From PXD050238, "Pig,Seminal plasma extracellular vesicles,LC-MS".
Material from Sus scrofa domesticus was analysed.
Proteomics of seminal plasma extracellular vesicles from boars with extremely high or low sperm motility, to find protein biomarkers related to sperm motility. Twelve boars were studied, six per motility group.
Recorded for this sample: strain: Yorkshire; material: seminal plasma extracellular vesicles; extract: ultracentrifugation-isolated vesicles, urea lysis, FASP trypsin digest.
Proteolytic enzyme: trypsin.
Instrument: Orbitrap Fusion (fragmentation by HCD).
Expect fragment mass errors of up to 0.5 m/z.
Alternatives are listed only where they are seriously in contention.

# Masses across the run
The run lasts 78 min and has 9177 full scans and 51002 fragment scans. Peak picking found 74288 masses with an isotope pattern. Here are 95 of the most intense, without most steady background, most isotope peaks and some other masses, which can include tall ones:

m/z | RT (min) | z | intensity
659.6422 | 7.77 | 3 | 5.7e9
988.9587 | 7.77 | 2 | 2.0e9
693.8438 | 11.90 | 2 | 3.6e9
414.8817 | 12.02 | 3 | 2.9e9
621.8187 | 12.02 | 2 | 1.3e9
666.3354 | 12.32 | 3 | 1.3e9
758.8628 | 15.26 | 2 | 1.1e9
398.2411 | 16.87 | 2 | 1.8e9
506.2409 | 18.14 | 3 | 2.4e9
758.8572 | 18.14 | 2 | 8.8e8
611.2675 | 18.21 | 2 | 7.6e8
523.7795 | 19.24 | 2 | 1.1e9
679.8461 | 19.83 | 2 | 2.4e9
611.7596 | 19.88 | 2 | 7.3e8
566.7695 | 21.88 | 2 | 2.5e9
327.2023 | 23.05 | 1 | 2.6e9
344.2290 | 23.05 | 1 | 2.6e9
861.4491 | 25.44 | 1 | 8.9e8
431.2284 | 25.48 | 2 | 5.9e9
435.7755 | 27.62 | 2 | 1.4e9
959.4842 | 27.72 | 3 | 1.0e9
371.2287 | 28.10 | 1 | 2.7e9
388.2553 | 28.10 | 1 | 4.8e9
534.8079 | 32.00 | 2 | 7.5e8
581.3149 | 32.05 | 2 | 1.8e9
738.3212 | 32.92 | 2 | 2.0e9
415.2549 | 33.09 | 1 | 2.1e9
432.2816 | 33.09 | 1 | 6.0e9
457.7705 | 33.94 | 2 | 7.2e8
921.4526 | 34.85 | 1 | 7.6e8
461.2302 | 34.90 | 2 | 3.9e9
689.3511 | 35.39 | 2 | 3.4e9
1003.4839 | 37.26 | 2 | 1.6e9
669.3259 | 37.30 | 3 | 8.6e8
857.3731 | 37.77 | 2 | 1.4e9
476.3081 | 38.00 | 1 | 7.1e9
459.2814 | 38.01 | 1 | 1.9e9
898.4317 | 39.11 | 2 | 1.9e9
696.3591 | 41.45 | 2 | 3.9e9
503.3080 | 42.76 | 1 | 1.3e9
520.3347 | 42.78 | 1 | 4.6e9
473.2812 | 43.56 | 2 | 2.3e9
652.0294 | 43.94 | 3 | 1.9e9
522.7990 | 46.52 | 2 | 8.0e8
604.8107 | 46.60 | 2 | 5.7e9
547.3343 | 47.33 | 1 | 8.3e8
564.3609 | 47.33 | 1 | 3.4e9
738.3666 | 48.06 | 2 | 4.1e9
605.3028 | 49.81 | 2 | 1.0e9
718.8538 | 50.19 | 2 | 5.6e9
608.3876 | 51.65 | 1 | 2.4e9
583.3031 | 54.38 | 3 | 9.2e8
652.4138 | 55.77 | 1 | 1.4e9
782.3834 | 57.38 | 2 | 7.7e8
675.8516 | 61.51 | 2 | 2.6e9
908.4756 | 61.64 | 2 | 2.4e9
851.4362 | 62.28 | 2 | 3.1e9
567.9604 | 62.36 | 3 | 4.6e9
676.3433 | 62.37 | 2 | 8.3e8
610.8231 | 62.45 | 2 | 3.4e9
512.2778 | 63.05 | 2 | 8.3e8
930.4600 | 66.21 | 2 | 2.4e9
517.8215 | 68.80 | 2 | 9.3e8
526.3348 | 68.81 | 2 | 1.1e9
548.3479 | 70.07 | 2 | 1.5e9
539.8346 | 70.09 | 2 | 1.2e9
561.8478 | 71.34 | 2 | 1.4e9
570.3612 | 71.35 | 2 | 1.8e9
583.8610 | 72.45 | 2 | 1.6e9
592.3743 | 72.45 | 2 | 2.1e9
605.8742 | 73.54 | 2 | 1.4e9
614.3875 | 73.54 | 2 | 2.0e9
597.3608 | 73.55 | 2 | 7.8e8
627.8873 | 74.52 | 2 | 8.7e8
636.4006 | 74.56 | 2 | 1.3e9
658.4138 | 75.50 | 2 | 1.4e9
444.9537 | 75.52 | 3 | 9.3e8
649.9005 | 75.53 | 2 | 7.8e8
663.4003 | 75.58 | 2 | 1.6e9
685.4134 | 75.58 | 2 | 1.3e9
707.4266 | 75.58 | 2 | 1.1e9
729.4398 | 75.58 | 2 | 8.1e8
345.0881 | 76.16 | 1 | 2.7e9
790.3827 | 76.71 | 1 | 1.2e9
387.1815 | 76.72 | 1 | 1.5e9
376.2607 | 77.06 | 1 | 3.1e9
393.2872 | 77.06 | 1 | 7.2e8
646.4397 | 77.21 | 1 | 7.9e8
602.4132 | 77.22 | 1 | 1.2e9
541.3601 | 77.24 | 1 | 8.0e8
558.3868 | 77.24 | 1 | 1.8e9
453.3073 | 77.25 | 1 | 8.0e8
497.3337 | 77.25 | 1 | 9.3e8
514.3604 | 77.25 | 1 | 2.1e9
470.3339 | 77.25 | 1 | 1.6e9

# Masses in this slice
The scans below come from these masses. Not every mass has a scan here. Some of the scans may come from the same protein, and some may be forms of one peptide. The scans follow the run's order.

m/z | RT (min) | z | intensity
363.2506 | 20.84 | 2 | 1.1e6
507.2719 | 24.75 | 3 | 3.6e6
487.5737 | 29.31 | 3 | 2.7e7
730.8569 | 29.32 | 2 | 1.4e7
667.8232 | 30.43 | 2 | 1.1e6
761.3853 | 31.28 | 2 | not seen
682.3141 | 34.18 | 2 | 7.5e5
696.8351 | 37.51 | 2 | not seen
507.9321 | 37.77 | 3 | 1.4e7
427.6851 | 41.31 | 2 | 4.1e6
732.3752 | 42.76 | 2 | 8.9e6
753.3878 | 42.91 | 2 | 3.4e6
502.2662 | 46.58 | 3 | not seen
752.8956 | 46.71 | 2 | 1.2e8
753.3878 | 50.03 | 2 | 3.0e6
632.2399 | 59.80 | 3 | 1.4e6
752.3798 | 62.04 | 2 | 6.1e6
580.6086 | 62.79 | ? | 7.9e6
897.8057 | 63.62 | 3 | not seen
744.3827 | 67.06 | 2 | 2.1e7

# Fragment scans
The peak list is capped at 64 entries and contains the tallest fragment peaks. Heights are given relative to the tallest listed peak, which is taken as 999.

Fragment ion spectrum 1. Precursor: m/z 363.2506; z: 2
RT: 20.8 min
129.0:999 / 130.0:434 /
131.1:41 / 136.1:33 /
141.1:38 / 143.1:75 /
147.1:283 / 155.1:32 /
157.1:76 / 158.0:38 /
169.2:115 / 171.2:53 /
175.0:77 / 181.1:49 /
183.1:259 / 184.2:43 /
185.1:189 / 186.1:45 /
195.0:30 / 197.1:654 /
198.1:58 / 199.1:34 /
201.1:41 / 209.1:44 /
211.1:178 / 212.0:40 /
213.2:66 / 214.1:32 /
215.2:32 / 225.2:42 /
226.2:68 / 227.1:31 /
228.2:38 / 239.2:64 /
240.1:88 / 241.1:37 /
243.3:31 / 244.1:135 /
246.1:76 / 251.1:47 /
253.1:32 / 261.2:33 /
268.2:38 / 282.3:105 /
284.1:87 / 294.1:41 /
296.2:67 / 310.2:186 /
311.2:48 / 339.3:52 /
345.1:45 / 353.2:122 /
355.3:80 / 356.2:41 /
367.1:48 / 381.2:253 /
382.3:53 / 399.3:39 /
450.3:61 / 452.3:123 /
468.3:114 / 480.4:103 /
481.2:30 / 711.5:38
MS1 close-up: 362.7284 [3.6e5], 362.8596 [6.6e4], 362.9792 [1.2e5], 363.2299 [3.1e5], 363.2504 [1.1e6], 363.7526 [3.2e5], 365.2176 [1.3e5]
Identified fragments: y1 147.1; y2 246.1; y3 345.1; b2 213.2; b3 284.1; b4 381.2; b5 480.4; y1-H2O 129.0; b2-H2O 195.0; a2 185.1; a4 353.2; a5 452.3; b4 iso1 382.3; b5 iso1 481.2
Rank 1: LVAPVVK
Chance of being right: 95%
Other possibilities: nothing close
Protein: Pre-mRNA splicing tri-snRNP complex factor PRPF4 (A0A8D1BHN8)

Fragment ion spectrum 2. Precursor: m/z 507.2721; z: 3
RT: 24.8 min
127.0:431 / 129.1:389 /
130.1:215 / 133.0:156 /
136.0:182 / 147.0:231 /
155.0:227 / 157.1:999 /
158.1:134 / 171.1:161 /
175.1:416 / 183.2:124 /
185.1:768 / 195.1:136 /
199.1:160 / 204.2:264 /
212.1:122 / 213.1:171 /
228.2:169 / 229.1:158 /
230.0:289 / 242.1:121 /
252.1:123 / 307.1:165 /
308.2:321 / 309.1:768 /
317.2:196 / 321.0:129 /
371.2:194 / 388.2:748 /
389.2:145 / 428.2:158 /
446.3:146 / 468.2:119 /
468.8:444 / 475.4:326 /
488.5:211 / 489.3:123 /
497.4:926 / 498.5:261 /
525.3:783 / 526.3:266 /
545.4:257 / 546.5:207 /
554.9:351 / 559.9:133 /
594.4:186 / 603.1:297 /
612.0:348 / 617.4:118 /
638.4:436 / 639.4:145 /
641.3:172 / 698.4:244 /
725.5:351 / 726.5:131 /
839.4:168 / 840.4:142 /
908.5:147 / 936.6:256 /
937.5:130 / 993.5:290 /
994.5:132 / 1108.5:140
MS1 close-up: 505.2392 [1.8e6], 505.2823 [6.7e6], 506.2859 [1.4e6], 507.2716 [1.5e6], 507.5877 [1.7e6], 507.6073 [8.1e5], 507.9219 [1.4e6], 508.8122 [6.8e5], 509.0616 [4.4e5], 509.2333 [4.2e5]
Identified fragments: y1 175.1; y4 388.2; y5 525.3; y6 638.4; y7 725.5; y8 839.4; y9 936.6; y9²⁺ 468.8; y10 993.5; y10²⁺ 497.4; y11 1108.5; y11²⁺ 554.9; y12²⁺ 612.0; b2 185.1; y4-NH3 371.2; y1-H2O or a2 157.1; y4 iso1 389.2; y5 iso1 526.3; y6 iso1 639.4; y7 iso1 726.5; y9 iso1 937.5; y10 iso1 994.5
Rank 1: LAINN[Deamidated]GPNSLHGGVR
Chance of being right: 95%
Other possibilities: nothing close
Protein: Galactose mutarotase (GALM, Q9GKX6)

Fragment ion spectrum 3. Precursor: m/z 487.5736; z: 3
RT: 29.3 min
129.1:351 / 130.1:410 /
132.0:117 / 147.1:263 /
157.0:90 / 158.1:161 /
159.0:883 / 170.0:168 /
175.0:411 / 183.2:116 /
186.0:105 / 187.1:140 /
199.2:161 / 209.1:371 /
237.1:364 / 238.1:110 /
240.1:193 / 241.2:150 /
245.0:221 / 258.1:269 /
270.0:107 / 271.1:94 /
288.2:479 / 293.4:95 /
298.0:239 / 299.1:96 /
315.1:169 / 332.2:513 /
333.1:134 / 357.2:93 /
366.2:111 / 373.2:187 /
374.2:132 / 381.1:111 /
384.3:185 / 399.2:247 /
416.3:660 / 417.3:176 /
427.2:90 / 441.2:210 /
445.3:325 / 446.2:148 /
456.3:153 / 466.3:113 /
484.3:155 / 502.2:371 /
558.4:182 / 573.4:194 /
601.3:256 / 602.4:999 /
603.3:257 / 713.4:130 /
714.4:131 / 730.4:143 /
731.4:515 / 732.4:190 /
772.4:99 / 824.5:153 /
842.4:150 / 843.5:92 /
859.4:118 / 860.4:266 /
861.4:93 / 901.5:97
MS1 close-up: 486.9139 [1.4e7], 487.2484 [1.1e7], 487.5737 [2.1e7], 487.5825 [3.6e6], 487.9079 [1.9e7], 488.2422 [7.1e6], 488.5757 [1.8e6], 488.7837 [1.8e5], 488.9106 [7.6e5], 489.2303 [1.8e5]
Identified fragments: y1 175.0; y2 288.2; y3 416.3; y4 602.4; y5 731.4; y6 860.4; b2 258.1; b3 373.2; b3²⁺ 187.1; b4 502.2; b5 601.3; b6 730.4; b7 859.4; y1-NH3 158.1; imm W 159.0; y3 iso1 417.3; y4 iso1 603.3; y5 iso1 732.4; y6 iso1 861.4
Rank 1: KEDEVEEWQLR
Chance of being right: 99%
Other possibilities: nothing close
Protein: Ezrin (EZR, A0A4X1VVJ4)

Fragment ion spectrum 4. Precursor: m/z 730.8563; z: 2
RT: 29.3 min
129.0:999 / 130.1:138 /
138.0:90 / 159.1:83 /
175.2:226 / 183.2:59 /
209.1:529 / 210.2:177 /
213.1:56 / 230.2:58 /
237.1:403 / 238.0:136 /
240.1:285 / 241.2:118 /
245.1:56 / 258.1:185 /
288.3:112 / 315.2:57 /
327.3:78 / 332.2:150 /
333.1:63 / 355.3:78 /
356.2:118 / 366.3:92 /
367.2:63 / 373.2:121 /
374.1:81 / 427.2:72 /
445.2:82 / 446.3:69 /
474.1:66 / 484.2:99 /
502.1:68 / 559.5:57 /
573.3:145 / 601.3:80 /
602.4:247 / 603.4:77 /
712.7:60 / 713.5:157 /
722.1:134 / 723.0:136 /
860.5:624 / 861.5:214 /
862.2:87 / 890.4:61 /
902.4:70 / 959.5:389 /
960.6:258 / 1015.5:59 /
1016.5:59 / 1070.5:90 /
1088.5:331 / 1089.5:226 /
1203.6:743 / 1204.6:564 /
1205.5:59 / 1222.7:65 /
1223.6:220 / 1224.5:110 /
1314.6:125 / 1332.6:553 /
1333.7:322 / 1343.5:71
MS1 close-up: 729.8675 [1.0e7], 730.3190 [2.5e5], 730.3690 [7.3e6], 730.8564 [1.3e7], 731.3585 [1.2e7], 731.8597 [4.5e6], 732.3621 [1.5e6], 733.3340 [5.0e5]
The same neutral mass as scan 3, in a different charge state and at about the same time. Recurring here: scan 3's b2, b3, b4, b5, y1, y2 and y6.
Identified fragments: y1 175.2; y2 288.3; y5²⁺ 366.3; y6 860.5; y7 959.5; y8 1088.5; y9 1203.6; y10 1332.6; b2 258.1; b3 373.2; b4 502.1; b5 601.3; y8-H2O 1070.5; y10-H2O 1314.6; b2-H2O 240.1; b3-H2O 355.3; b3-NH3 356.2; b4-H2O 484.2; a2 230.2; a4 474.1; a5 573.3; y4 or y9²⁺ 602.4; p-H2O²⁺ 722.1; imm W 159.1; y6 iso1 861.5; y7 iso1 960.6; y8 iso1 1089.5; y9 iso1 1204.6; y10 iso1 1333.7
Rank 1: KEDEVEEWQLR
Chance of being right: 99%
Other possibilities: nothing close
Protein: Ezrin (EZR, A0A4X1VVJ4)

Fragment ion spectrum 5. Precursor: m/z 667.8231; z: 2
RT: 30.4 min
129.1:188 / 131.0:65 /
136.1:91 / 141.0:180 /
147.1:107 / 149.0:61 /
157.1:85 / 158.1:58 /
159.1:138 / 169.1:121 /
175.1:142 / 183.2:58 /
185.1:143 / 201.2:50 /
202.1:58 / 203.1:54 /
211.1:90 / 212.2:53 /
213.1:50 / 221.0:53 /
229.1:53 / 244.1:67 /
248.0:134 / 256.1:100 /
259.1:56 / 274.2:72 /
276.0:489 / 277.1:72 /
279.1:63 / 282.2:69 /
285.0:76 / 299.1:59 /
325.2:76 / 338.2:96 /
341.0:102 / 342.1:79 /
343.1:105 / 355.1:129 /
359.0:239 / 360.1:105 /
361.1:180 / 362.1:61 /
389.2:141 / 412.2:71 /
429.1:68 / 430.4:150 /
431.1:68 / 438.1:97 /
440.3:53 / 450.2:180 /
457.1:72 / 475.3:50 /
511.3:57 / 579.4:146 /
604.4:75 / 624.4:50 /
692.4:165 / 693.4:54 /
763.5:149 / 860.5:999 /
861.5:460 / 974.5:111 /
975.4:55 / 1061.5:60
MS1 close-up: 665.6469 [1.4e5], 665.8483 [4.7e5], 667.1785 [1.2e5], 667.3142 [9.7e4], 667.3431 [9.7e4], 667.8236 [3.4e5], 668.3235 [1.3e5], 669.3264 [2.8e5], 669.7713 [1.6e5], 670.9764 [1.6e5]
Identified fragments: y1 175.1; y4 450.2; y5 579.4; y6 692.4; y7 763.5; y8 860.5; y9 974.5; y10 1061.5; b2 159.1; b3 274.2; b4 361.1; b5 475.3; y1-H2O 157.1; b2-H2O 141.0; b3-H2O 256.1; b4-H2O 343.1; a2 131.0; b4 iso1 362.1; y6 iso1 693.4; y8 iso1 861.5; y9 iso1 975.4
Rank 1: ASDSNPALEGAFR
Chance of being right: 99%
Other possibilities: nothing close
Protein: Sialin (SLC17A5, A0A8D0ICU2)

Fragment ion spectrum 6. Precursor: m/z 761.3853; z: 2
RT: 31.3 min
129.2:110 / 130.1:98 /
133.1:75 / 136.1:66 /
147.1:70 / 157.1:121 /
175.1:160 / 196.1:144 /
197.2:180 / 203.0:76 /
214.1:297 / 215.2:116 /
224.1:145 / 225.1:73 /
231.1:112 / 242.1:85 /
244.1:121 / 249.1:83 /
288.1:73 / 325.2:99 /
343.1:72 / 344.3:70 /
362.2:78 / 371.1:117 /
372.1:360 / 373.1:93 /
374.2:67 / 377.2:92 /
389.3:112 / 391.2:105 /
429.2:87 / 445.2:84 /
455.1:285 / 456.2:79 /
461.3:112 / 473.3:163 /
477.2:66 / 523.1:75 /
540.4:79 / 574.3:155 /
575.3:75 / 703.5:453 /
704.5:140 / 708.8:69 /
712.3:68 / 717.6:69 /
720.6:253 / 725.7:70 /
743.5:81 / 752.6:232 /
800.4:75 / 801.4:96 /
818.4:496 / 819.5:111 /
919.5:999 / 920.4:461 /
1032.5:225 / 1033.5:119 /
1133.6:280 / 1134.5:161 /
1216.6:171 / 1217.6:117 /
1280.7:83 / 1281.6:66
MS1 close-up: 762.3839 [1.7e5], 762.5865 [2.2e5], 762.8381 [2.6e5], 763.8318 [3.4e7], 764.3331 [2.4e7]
Identified fragments: y1 175.1; y4 461.3; y5 574.3; y6 703.5; y7 818.4; y8 919.5; y9 1032.5; y10 1133.6; y11 1280.7; b2 242.1; b3 389.3; y1-H2O 157.1; y7-H2O 800.4; b2-H2O 224.1; b3-H2O 371.1; b3-NH3 372.1; b4-NH3 473.3; a2 214.1; b7-H2O or y7-NH3 801.4; p-H2O²⁺ 752.6; b3-NH3 iso1 373.1; y6 iso1 704.5; y8 iso1 920.4; y9 iso1 1033.5; y10 iso1 1134.5; y11 iso1 1281.6
Rank 1: QLM[Oxidation]TLTN[Deamidated]ELSQAR
Chance of being right: 98%
Other possibilities: nothing close
Protein: Ezrin (EZR, A0A4X1VVJ4)

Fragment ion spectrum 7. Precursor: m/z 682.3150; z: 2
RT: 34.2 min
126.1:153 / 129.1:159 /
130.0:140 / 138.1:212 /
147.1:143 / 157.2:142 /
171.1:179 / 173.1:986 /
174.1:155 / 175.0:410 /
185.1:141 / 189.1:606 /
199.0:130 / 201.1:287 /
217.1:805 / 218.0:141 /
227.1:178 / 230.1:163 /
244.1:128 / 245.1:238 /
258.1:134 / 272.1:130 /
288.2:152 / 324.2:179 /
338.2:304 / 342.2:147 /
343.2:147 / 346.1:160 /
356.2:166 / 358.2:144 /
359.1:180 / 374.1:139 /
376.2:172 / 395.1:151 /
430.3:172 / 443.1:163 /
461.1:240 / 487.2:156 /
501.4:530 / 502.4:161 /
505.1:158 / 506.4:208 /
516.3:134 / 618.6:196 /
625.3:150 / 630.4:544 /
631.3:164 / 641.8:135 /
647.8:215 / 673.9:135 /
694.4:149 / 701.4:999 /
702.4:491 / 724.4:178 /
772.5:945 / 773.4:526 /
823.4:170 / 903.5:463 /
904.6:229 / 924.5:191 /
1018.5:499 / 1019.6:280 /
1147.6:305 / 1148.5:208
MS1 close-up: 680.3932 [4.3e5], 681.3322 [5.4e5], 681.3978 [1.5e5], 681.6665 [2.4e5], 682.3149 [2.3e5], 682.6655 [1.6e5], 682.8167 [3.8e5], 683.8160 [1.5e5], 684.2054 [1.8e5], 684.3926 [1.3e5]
Identified fragments: y1 175.0; y2 288.2; y3 359.1; y4 430.3; y5 501.4; y6 630.4; y7 701.4; y8 772.5; y9 903.5; y10 1018.5; y11 1147.6; b2 217.1; b3 346.1; b4 461.1; y1-H2O 157.2; b2-H2O 199.0; b4-H2O 443.1; a2 189.1; y3-NH3 or y7-H2O²⁺ 342.2; y5 iso1 502.4; y6 iso1 631.3; y7 iso1 702.4; y8 iso1 773.4; y9 iso1 904.6; y10 iso1 1019.6; y11 iso1 1148.5
Rank 1: SEEDMAAEAAALR
Chance of being right: 99%
Other possibilities: nothing close
Protein: Bis(5'-adenosyl)-triphosphatase (A0A8D1A1C3)

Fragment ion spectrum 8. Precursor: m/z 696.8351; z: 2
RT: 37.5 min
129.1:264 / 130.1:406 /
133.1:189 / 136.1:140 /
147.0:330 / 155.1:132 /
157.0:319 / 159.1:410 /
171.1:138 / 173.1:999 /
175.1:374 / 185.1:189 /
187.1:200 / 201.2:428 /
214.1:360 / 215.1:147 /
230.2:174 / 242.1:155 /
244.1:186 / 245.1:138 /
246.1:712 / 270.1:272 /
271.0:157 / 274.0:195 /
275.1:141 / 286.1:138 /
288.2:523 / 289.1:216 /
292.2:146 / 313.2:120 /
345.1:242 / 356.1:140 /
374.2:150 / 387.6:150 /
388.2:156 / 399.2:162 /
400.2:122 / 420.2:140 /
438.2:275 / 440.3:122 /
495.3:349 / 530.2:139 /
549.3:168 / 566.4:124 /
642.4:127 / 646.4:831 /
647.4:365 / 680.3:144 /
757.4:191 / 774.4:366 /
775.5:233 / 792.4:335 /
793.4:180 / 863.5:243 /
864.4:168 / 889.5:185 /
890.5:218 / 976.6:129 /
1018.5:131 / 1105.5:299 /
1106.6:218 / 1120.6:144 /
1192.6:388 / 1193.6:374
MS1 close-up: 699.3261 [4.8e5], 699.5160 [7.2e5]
Identified fragments: y1 175.1; y7 792.4; y8 863.5; y9 976.6; b4 530.2; y1-H2O 157.0; b3-H2O 399.2; b2-H2O or y2-H2O 270.1; y2 or b2 288.2; b10 or y10 1105.5; y7 iso1 793.4; y8 iso1 864.4
Rank 1: WTELAGC[Carbamidomethyl]TADLR
Chance of being right: 99%
Other possibilities: nothing close
Protein: Lectin, mannose binding 2 (A0A8D2BUM3)

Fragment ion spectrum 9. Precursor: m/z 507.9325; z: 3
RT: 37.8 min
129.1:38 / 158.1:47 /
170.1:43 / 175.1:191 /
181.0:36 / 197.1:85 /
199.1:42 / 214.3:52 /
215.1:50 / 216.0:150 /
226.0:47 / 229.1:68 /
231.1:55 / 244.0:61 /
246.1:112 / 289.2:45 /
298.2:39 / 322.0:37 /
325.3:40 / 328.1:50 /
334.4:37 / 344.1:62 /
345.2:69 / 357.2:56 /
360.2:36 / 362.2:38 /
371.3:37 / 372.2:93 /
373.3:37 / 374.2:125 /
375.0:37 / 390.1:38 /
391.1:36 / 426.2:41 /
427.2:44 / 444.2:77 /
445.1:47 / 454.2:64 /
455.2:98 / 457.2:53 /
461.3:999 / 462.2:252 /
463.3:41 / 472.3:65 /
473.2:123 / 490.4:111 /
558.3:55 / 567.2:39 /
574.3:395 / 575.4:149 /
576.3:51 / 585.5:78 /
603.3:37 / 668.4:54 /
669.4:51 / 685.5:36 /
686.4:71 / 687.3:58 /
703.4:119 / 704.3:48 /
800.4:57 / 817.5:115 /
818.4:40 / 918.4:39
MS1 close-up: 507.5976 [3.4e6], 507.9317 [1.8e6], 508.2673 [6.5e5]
Identified fragments: y1 175.1; y2 246.1; y3 374.2; y4 461.3; y5 574.3; y6 703.4; y7 817.5; y8 918.4; b4 490.4; b5 603.3; y1-NH3 158.1; y2-NH3 229.1; y3-NH3 357.2; y4-NH3 444.2; b4-NH3 473.2; y3 iso1 375.0; y4 iso1 462.2; y5 iso1 575.4
Rank 1: QLM[Oxidation]TLTNELSQAR isolated at M+1
Chance of being right: 99%
Other possibilities: nothing close
Protein: Ezrin (EZR, A0A4X1VVJ4)

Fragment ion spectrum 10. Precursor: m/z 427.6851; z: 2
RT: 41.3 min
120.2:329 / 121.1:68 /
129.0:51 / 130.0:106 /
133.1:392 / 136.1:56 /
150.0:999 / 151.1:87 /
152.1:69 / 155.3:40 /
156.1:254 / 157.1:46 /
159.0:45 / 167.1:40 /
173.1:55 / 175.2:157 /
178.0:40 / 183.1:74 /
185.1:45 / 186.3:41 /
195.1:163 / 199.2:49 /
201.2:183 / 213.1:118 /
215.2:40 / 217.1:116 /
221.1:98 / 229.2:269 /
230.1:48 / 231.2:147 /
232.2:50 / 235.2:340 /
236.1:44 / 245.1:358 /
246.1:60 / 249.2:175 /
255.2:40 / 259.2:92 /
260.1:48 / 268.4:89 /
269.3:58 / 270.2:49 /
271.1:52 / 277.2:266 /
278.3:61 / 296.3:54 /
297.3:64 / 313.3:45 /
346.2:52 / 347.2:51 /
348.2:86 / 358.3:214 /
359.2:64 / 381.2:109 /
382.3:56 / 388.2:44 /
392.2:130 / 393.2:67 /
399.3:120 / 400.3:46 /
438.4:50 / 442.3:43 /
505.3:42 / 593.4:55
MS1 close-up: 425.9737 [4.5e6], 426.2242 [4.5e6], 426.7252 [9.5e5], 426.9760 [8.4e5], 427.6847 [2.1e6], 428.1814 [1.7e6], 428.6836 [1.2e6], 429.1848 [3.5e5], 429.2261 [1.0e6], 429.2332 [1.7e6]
Identified fragments: y1 150.0; y2 221.1; b2 229.2; b3 358.3; b4 505.3; a2 201.2; imm F 120.2; b3 iso1 359.2
Rank 1: IDEFEAM
Chance of being right: 50%
Other possibilities: nothing close
Protein: Ezrin (EZR, A0A4X1VVJ4), if the peptide is right

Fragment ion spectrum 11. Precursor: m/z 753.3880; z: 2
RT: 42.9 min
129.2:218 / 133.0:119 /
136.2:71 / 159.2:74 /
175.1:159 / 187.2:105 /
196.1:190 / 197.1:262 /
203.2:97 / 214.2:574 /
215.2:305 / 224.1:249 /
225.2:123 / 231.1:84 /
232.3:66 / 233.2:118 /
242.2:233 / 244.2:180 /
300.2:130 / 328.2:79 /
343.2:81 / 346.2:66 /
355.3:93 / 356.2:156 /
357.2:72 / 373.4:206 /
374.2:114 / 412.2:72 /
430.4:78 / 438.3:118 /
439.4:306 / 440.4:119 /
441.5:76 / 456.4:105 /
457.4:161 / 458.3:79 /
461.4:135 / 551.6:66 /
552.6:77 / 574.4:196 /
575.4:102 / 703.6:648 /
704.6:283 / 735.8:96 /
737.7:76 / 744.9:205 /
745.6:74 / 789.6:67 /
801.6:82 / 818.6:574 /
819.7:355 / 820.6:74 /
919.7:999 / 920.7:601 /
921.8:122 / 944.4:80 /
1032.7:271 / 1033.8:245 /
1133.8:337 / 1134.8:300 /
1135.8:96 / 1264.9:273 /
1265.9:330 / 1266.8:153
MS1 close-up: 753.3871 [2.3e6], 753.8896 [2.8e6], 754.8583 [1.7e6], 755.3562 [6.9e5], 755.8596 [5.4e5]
Compared with scan 6, the neutral mass is about 15.99 Da lighter. Recurring here: that scan's y1, y4, y5, y6, y7, y8, y9 and y10. Shifted by that mass: scan 6's b3 to 373.4, y11 to 1264.9.
Identified fragments: y1 175.1; y4 461.4; y5 574.4; y6 703.6; y7 818.6; y8 919.7; y9 1032.7; y10 1133.8; y11 1264.9; b2 242.2; b3 373.4; y7-NH3 801.6; b3-H2O 355.3; b4-H2O 456.4; b4-NH3 457.4; a2 214.2; b3-NH3 or y3-H2O 356.2; p-H2O²⁺ 744.9; y6 iso1 704.6; y7 iso1 819.7; y8 iso1 920.7; y10 iso1 1134.8
Rank 1: QLMTLTN[Deamidated]ELSQAR
Chance of being right: 95%
Other possibilities: nothing close
Protein: Ezrin (EZR, A0A4X1VVJ4)

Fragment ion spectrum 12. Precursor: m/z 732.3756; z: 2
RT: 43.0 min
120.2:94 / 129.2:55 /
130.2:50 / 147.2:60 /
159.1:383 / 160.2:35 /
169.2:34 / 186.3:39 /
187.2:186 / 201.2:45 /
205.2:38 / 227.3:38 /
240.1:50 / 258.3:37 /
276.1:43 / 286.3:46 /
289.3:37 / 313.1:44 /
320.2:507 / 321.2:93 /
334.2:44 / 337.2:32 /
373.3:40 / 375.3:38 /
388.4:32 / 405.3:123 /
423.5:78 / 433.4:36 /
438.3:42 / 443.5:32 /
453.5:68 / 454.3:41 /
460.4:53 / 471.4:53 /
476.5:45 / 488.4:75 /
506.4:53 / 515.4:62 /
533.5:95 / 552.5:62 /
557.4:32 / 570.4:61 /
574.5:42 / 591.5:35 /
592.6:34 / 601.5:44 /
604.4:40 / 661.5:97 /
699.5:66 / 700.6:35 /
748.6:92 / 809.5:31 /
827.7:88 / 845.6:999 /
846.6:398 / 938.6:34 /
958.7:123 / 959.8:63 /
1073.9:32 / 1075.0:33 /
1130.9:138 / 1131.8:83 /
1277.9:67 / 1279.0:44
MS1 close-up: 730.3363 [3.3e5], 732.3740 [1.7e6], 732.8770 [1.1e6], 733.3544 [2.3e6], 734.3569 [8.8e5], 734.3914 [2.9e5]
Identified fragments: y1 147.2; y3 375.3; y4 476.5; y5 533.5; y6 604.4; y7 661.5; y8 748.6; y9 845.6; y9²⁺ 423.5; y10 958.7; y11 1073.9; y12 1130.9; y13 1277.9; b2 187.2; b3 334.2; b5 506.4; y2-H2O 258.3; y5-H2O 515.4; y9-H2O 827.7; b2-H2O 169.2; b4-H2O 373.3; b5-H2O 488.4; b6-H2O 601.5; a6 591.5; imm F 120.2; y9 iso1 846.6; y10 iso1 959.8; y12 iso1 1131.8; y13 iso1 1279.0
Rank 1: SVFGDLPSGAGTVEK
Chance of being right: 99%
Other possibilities: nothing close
Protein: Galactose mutarotase (GALM, Q9GKX6)

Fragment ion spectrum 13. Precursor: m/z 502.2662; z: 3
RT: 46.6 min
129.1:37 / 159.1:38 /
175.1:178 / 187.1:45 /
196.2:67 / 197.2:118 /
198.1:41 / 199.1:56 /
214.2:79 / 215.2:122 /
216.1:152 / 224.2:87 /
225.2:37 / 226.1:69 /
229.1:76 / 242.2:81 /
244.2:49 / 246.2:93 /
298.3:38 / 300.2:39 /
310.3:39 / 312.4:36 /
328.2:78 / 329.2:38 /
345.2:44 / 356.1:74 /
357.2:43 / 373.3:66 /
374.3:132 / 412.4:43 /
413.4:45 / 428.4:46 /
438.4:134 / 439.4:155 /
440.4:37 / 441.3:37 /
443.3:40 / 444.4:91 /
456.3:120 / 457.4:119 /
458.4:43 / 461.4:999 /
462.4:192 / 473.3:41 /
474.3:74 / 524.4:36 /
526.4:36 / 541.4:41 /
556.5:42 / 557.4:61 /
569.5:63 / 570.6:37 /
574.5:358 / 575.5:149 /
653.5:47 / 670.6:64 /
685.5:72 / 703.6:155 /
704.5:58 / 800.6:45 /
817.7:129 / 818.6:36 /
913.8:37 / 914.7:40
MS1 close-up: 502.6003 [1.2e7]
Relative to scan 11, the neutral mass is about 0.98 Da lighter. Recurring here: scan 11's b2, b3, y1, y4, y5 and y6.
Identified fragments: y1 175.1; y2 246.2; y3 374.3; y4 461.4; y5 574.5; y6 703.6; y7 817.7; b2 242.2; b3 373.3; b4 474.3; y4-H2O 443.3; y4-NH3 444.4; y5-H2O 556.5; b2-H2O 224.2; b4-H2O 456.3; a2 214.2; y4 iso1 462.4; y5 iso1 575.5; y6 iso1 704.5; y7 iso1 818.6
Rank 1: QLMTLTNELSQAR
Chance of being right: 99%
Other possibilities: nothing close
Protein: Ezrin (EZR, A0A4X1VVJ4)

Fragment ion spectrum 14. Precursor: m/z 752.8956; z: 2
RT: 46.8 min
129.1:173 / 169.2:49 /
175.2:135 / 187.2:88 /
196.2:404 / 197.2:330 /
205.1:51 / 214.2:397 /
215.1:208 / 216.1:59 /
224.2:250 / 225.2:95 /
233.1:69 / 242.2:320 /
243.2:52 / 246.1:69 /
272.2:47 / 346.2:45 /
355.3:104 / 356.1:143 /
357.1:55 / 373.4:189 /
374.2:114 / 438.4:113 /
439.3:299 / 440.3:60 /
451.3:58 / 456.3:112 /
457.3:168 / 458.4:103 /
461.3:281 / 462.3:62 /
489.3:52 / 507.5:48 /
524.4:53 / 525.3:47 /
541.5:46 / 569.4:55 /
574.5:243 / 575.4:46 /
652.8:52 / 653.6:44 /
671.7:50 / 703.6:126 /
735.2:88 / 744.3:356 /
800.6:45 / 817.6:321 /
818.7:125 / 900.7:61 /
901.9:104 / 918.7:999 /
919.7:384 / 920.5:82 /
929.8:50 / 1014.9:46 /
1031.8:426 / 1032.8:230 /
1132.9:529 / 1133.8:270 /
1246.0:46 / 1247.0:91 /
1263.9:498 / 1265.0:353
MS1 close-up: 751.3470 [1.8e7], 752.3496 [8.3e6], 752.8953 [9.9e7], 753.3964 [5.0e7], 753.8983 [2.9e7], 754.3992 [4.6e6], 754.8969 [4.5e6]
Same neutral mass as scan 13, in a different charge state and at about the same time. The peaks in common include that scan's b2, b3, y1, y4, y5, y6 and y7.
Identified fragments: y1 175.2; y4 461.3; y5 574.5; y6 703.6; y7 817.6; y8 918.7; y9 1031.8; y10 1132.9; y11 1263.9; b2 242.2; b3 373.4; y7-NH3 800.6; y8-H2O 900.7; y9-NH3 1014.9; y9-H2O²⁺ 507.5; y11-H2O 1246.0; b2-H2O 224.2; b3-H2O 355.3; b4-H2O 456.3; b4-NH3 457.3; b5-H2O 569.4; b6-NH3 671.7; a2 214.2; p-H2O²⁺ 744.3; y4 iso1 462.3; y5 iso1 575.4; y7 iso1 818.7; y8 iso1 919.7; y9 iso1 1032.8; y10 iso1 1133.8; y11 iso1 1265.0
Rank 1: QLMTLTNELSQAR
Chance of being right: 99%
Other possibilities: nothing close
Protein: Ezrin (EZR, A0A4X1VVJ4)

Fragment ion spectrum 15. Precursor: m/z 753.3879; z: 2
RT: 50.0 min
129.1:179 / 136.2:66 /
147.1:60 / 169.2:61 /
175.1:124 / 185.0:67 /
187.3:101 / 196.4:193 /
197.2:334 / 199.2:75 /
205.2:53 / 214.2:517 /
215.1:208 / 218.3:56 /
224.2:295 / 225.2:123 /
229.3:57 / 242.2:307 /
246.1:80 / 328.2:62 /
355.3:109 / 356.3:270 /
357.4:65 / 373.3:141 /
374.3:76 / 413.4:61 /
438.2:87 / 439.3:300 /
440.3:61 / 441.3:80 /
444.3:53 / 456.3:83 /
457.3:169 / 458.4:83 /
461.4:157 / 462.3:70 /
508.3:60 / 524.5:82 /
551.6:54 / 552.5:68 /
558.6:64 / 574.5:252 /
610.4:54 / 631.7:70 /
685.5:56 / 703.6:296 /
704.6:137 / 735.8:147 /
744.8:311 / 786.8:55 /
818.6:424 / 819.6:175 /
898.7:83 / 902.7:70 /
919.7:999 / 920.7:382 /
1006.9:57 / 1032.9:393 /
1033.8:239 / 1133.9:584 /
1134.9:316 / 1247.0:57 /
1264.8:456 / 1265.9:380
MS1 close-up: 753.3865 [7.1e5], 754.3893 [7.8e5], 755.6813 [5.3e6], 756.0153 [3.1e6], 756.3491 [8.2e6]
The same precursor as scan 11, but 7 min later. The peaks in common include that scan's y4, y5, y6, y7, y8, y9, y10 and y11.
Identified fragments: y1 175.1; y4 461.4; y5 574.5; y6 703.6; y7 818.6; y8 919.7; y9 1032.9; y10 1133.9; y11 1264.8; b2 242.2; b3 373.3; y2-NH3 229.3; y6-H2O 685.5; y8-NH3 902.7; y11-H2O 1247.0; b2-H2O 224.2; b3-H2O 355.3; b3-NH3 356.3; b4-H2O 456.3; b4-NH3 457.3; b7-NH3 786.8; a2 214.2; p-H2O²⁺ 744.8; y6 iso1 704.6; y7 iso1 819.6; y8 iso1 920.7; y9 iso1 1033.8; y10 iso1 1134.9; y11 iso1 1265.9
Rank 1: QLMTLTN[Deamidated]ELSQAR
Chance of being right: 98%
Other possibilities: nothing close
Protein: Ezrin (EZR, A0A4X1VVJ4)

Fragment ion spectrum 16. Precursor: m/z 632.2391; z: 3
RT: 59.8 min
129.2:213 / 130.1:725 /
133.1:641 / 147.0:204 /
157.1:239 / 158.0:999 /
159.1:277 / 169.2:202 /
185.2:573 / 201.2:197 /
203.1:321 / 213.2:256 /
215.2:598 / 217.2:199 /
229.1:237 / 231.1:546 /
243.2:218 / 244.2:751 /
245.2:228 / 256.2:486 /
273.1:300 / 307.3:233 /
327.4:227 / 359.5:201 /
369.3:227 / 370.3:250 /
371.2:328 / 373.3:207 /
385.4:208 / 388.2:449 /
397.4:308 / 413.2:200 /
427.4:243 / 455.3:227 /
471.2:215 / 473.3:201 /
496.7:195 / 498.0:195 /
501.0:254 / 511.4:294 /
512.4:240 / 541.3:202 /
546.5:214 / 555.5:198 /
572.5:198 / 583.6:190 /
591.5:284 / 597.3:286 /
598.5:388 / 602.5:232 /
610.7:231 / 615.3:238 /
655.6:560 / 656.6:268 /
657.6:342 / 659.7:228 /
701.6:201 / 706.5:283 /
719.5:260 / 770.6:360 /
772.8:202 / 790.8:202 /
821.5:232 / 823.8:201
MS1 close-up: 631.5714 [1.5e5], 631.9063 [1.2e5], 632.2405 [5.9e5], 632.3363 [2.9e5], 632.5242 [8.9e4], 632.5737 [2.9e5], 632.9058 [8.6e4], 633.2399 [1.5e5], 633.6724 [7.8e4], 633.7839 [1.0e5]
Identified fragments: nothing assigned
Rank 1: unassigned

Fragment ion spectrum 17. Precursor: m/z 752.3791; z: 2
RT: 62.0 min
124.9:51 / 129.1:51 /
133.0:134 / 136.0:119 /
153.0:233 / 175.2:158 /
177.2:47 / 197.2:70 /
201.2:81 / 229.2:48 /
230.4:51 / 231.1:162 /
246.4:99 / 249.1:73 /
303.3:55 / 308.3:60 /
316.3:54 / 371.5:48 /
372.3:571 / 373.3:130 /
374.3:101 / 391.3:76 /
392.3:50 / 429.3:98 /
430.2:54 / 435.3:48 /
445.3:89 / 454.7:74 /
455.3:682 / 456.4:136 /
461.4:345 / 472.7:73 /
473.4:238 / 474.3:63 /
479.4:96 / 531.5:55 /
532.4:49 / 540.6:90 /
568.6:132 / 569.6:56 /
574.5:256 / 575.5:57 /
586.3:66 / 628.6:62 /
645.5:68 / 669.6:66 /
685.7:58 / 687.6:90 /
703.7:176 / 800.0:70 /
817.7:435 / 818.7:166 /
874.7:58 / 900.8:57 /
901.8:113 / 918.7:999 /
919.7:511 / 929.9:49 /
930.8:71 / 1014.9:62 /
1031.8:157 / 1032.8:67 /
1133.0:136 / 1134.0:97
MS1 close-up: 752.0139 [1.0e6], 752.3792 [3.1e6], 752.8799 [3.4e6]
Against scan 14, the neutral mass is about 1.03 Da lighter. The peaks in common include scan 14's y1, y4, y5, y6, y7, y8, y9 and y10.
Identified fragments: y1 175.2; y2 246.4; y4 461.4; y5 574.5; y6 703.7; y7 817.7; y8 918.7; y9 1031.8; y10 1133.0; b3 372.3; b4 473.4; b5 586.3; b6 687.6; b8 930.8; y6-H2O 685.7; y8-H2O 900.8; b4-H2O 455.3; b5-H2O 568.6; b6-H2O 669.6; a2 197.2; a4 445.3; b3 iso1 373.3; b4 iso1 474.3; y5 iso1 575.5; y7 iso1 818.7; y8 iso1 919.7; y9 iso1 1032.8; y10 iso1 1134.0
Rank 1: [Gln->pyro-Glu]-QLM[Oxidation]TLTNELSQAR
Chance of being right: 99%
Other possibilities: nothing close
Protein: Ezrin (EZR, A0A4X1VVJ4)

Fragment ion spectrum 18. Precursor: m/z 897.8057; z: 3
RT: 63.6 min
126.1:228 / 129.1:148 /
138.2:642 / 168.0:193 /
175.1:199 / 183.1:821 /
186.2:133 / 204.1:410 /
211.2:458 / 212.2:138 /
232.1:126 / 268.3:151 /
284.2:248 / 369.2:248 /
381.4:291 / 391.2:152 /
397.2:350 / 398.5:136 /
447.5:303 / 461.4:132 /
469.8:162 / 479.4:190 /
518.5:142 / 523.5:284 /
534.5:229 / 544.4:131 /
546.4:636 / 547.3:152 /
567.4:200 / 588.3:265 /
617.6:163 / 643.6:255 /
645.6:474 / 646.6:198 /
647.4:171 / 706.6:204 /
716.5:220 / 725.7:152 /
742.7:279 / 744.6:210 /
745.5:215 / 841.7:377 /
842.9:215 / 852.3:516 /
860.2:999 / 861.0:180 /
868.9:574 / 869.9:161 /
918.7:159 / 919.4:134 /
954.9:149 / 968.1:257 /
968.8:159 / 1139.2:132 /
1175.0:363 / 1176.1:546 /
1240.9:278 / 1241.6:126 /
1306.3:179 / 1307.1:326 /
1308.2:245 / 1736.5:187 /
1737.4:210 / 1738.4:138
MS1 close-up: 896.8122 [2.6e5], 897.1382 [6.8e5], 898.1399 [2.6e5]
Identified fragments: nothing assigned
Rank 1: no peptide assigned

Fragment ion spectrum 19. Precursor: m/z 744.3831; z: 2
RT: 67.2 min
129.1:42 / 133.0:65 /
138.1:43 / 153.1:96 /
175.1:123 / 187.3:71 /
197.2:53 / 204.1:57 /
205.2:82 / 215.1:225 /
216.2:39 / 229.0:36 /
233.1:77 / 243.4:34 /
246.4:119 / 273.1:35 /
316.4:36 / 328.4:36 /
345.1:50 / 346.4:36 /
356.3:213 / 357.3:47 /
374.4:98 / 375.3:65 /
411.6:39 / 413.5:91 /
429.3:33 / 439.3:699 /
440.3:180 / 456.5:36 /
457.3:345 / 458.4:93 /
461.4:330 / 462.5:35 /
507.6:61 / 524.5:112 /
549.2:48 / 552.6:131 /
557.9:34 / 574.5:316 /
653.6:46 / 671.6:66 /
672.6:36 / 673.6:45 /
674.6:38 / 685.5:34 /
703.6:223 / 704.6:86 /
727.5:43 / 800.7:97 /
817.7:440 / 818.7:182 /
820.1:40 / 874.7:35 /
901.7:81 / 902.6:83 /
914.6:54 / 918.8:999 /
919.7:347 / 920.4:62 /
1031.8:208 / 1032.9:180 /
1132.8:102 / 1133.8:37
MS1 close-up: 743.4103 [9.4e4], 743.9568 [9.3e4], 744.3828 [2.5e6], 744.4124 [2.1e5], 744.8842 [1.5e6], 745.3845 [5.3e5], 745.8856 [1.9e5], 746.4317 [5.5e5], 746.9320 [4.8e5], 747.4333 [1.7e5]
Relative to scan 17, the neutral mass is about 15.99 Da lighter. Recurring here: scan 17's y2, y4, y5, y6, y7, y8, y9 and y10. Moved by the same mass: that scan's b3 to 356.3, b4 to 457.3, b6 to 671.6, b8 to 914.6.
Identified fragments: y1 175.1; y2 246.4; y3 374.4; y4 461.4; y5 574.5; y6 703.6; y7 817.7; y8 918.8; y9 1031.8; y10 1132.8; b3 356.3; b4 457.3; b6 671.6; b8 914.6; y6-H2O 685.5; y8-NH3 901.7; b4-H2O 439.3; b5-H2O 552.6; b6-H2O 653.6; a3 328.4; a4 429.3; b4 iso1 458.4; y4 iso1 462.5; b6 iso1 672.6; y6 iso1 704.6; y7 iso1 818.7; y8 iso1 919.7; y10 iso1 1133.8
Rank 1: [Gln->pyro-Glu]-QLMTLTNELSQAR
Chance of being right: 99%
Other possibilities: nothing close
Protein: Ezrin (EZR, A0A4X1VVJ4)

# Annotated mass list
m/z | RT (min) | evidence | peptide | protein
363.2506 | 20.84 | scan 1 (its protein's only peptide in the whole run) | LVAPVVK | Pre-mRNA splicing tri-snRNP complex factor PRPF4 (A0A8D1BHN8) (rests on one peptide)
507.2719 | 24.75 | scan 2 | LAINN[Deamidated]GPNSLHGGVR | GALM
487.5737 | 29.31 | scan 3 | KEDEVEEWQLR | EZR
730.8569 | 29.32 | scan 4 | KEDEVEEWQLR | EZR
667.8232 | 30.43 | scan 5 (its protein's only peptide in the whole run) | ASDSNPALEGAFR | SLC17A5 (rests on one peptide)
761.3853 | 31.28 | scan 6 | QLM[Oxidation]TLTN[Deamidated]ELSQAR | EZR
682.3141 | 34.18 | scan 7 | SEEDMAAEAAALR | Bis(5'-adenosyl)-triphosphatase (A0A8D1A1C3)
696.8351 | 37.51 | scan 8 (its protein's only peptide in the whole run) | WTELAGC[Carbamidomethyl]TADLR | Lectin, mannose binding 2 (A0A8D2BUM3) (rests on one peptide)
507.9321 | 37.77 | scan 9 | QLM[Oxidation]TLTNELSQAR isolated at M+1 | EZR
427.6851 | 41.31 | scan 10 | IDEFEAM (only a guess) | EZR, if the peptide is right
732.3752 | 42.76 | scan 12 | SVFGDLPSGAGTVEK | GALM
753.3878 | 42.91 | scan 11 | QLMTLTN[Deamidated]ELSQAR | EZR
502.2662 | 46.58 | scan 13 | QLMTLTNELSQAR | EZR
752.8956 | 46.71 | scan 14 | QLMTLTNELSQAR | EZR
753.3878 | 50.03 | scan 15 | QLMTLTN[Deamidated]ELSQAR | EZR
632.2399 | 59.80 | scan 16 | no label | -
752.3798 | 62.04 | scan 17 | [Gln->pyro-Glu]-QLM[Oxidation]TLTNELSQAR | EZR
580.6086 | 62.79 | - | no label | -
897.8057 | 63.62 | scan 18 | no label | -
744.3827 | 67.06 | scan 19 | [Gln->pyro-Glu]-QLMTLTNELSQAR | EZR

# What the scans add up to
- Scans 2 and 12: 2 peptides of Galactose mutarotase (GALM, Q9GKX6). These scans cover residues 7-21 and 97-111 of its 342 residues.
- Scans 3, 4, 6, 9, 11, 13, 14, 15, 17 and 19: 2 peptides of Ezrin (EZR, A0A4X1VVJ4). These scans cover residues 438-448 and 529-541 of its 585 residues. Scan 10 may belong here too.